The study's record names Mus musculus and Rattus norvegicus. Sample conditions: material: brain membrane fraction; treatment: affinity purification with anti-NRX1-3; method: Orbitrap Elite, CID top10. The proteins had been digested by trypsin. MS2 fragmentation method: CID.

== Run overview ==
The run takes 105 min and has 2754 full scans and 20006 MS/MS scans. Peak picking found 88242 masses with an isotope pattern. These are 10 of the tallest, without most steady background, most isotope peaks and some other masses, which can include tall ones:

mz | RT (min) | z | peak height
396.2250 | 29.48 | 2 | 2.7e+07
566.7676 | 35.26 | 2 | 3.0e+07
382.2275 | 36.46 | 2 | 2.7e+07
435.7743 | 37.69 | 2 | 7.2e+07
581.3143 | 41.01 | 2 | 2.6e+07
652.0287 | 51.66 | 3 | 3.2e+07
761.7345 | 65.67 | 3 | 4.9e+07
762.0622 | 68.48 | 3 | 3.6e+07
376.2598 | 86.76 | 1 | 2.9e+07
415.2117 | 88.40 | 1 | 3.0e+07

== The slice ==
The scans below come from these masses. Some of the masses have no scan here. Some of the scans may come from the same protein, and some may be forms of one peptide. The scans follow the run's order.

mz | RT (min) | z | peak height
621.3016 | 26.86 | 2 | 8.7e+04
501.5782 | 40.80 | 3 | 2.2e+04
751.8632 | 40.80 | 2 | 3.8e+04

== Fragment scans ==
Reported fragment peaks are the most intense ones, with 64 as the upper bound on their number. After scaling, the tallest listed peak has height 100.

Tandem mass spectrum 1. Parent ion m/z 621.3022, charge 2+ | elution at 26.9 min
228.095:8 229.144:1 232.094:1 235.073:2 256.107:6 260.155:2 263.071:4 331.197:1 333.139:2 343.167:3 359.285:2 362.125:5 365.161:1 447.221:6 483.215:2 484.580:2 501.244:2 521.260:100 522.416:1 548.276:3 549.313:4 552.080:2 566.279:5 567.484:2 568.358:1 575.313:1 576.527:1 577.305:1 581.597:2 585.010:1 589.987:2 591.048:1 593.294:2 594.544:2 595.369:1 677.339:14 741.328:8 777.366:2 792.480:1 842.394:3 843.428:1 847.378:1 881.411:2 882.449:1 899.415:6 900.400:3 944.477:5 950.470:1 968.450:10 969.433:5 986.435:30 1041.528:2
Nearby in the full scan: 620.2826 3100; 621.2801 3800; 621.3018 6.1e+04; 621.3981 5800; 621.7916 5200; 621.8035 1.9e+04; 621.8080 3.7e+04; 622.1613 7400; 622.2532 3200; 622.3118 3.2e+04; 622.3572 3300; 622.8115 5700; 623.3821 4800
Peptide call: K[Formyl]VSGTMYNTGR, 0.45; alternatively [Formyl]-KVSGTMYNTGR, 0.40; alternatively something unlisted, 0.15
Source protein: Carbonic anhydrase-related protein 10 (Ca10, P61215)
Interpreted peaks under the best match:
447.221 → y4
741.328 → y6
842.394 → y7
899.415 → y8
986.435 → y9
881.411 → y8-H2O
968.450 → y9-H2O
969.433 → y9-NH3
777.366 → b7-H2O

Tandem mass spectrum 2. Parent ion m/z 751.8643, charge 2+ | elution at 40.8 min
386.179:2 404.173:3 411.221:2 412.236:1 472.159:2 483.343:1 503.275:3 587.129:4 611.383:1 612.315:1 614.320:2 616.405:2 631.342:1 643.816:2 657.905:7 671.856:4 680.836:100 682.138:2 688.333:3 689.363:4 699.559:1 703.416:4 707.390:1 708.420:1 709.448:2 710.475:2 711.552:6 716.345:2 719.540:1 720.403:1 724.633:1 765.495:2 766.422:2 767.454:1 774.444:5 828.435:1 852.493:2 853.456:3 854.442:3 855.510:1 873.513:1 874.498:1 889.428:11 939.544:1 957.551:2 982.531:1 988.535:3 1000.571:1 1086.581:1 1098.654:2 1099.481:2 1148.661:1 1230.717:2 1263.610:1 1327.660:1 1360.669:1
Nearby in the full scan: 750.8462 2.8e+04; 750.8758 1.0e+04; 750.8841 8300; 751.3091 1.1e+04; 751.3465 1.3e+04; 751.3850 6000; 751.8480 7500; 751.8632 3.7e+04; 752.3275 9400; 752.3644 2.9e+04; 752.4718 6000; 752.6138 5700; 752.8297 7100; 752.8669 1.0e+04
Peptide call: AAPS[Formyl]C[Carbamidomethyl]VDASIVEQK, 0.90
Source protein: Chemokine-like protein TAFA-2 (Tafa2, Q7TPG7)
Interpreted peaks:
503.275 → y4
703.416 → y6
774.444 → y7
889.428 → y8
988.535 → y9
1263.610 → y11
1360.669 → y12
680.836 → y12++
716.345 → y13++
1099.481 → b11

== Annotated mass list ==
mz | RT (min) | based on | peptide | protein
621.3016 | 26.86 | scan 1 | K[Formyl]VSGTMYNTGR (site uncertain) | Ca10
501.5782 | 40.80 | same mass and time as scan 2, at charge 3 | AAPS[Formyl]C[Carbamidomethyl]VDASIVEQK | Tafa2
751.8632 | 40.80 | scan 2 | AAPS[Formyl]C[Carbamidomethyl]VDASIVEQK | Tafa2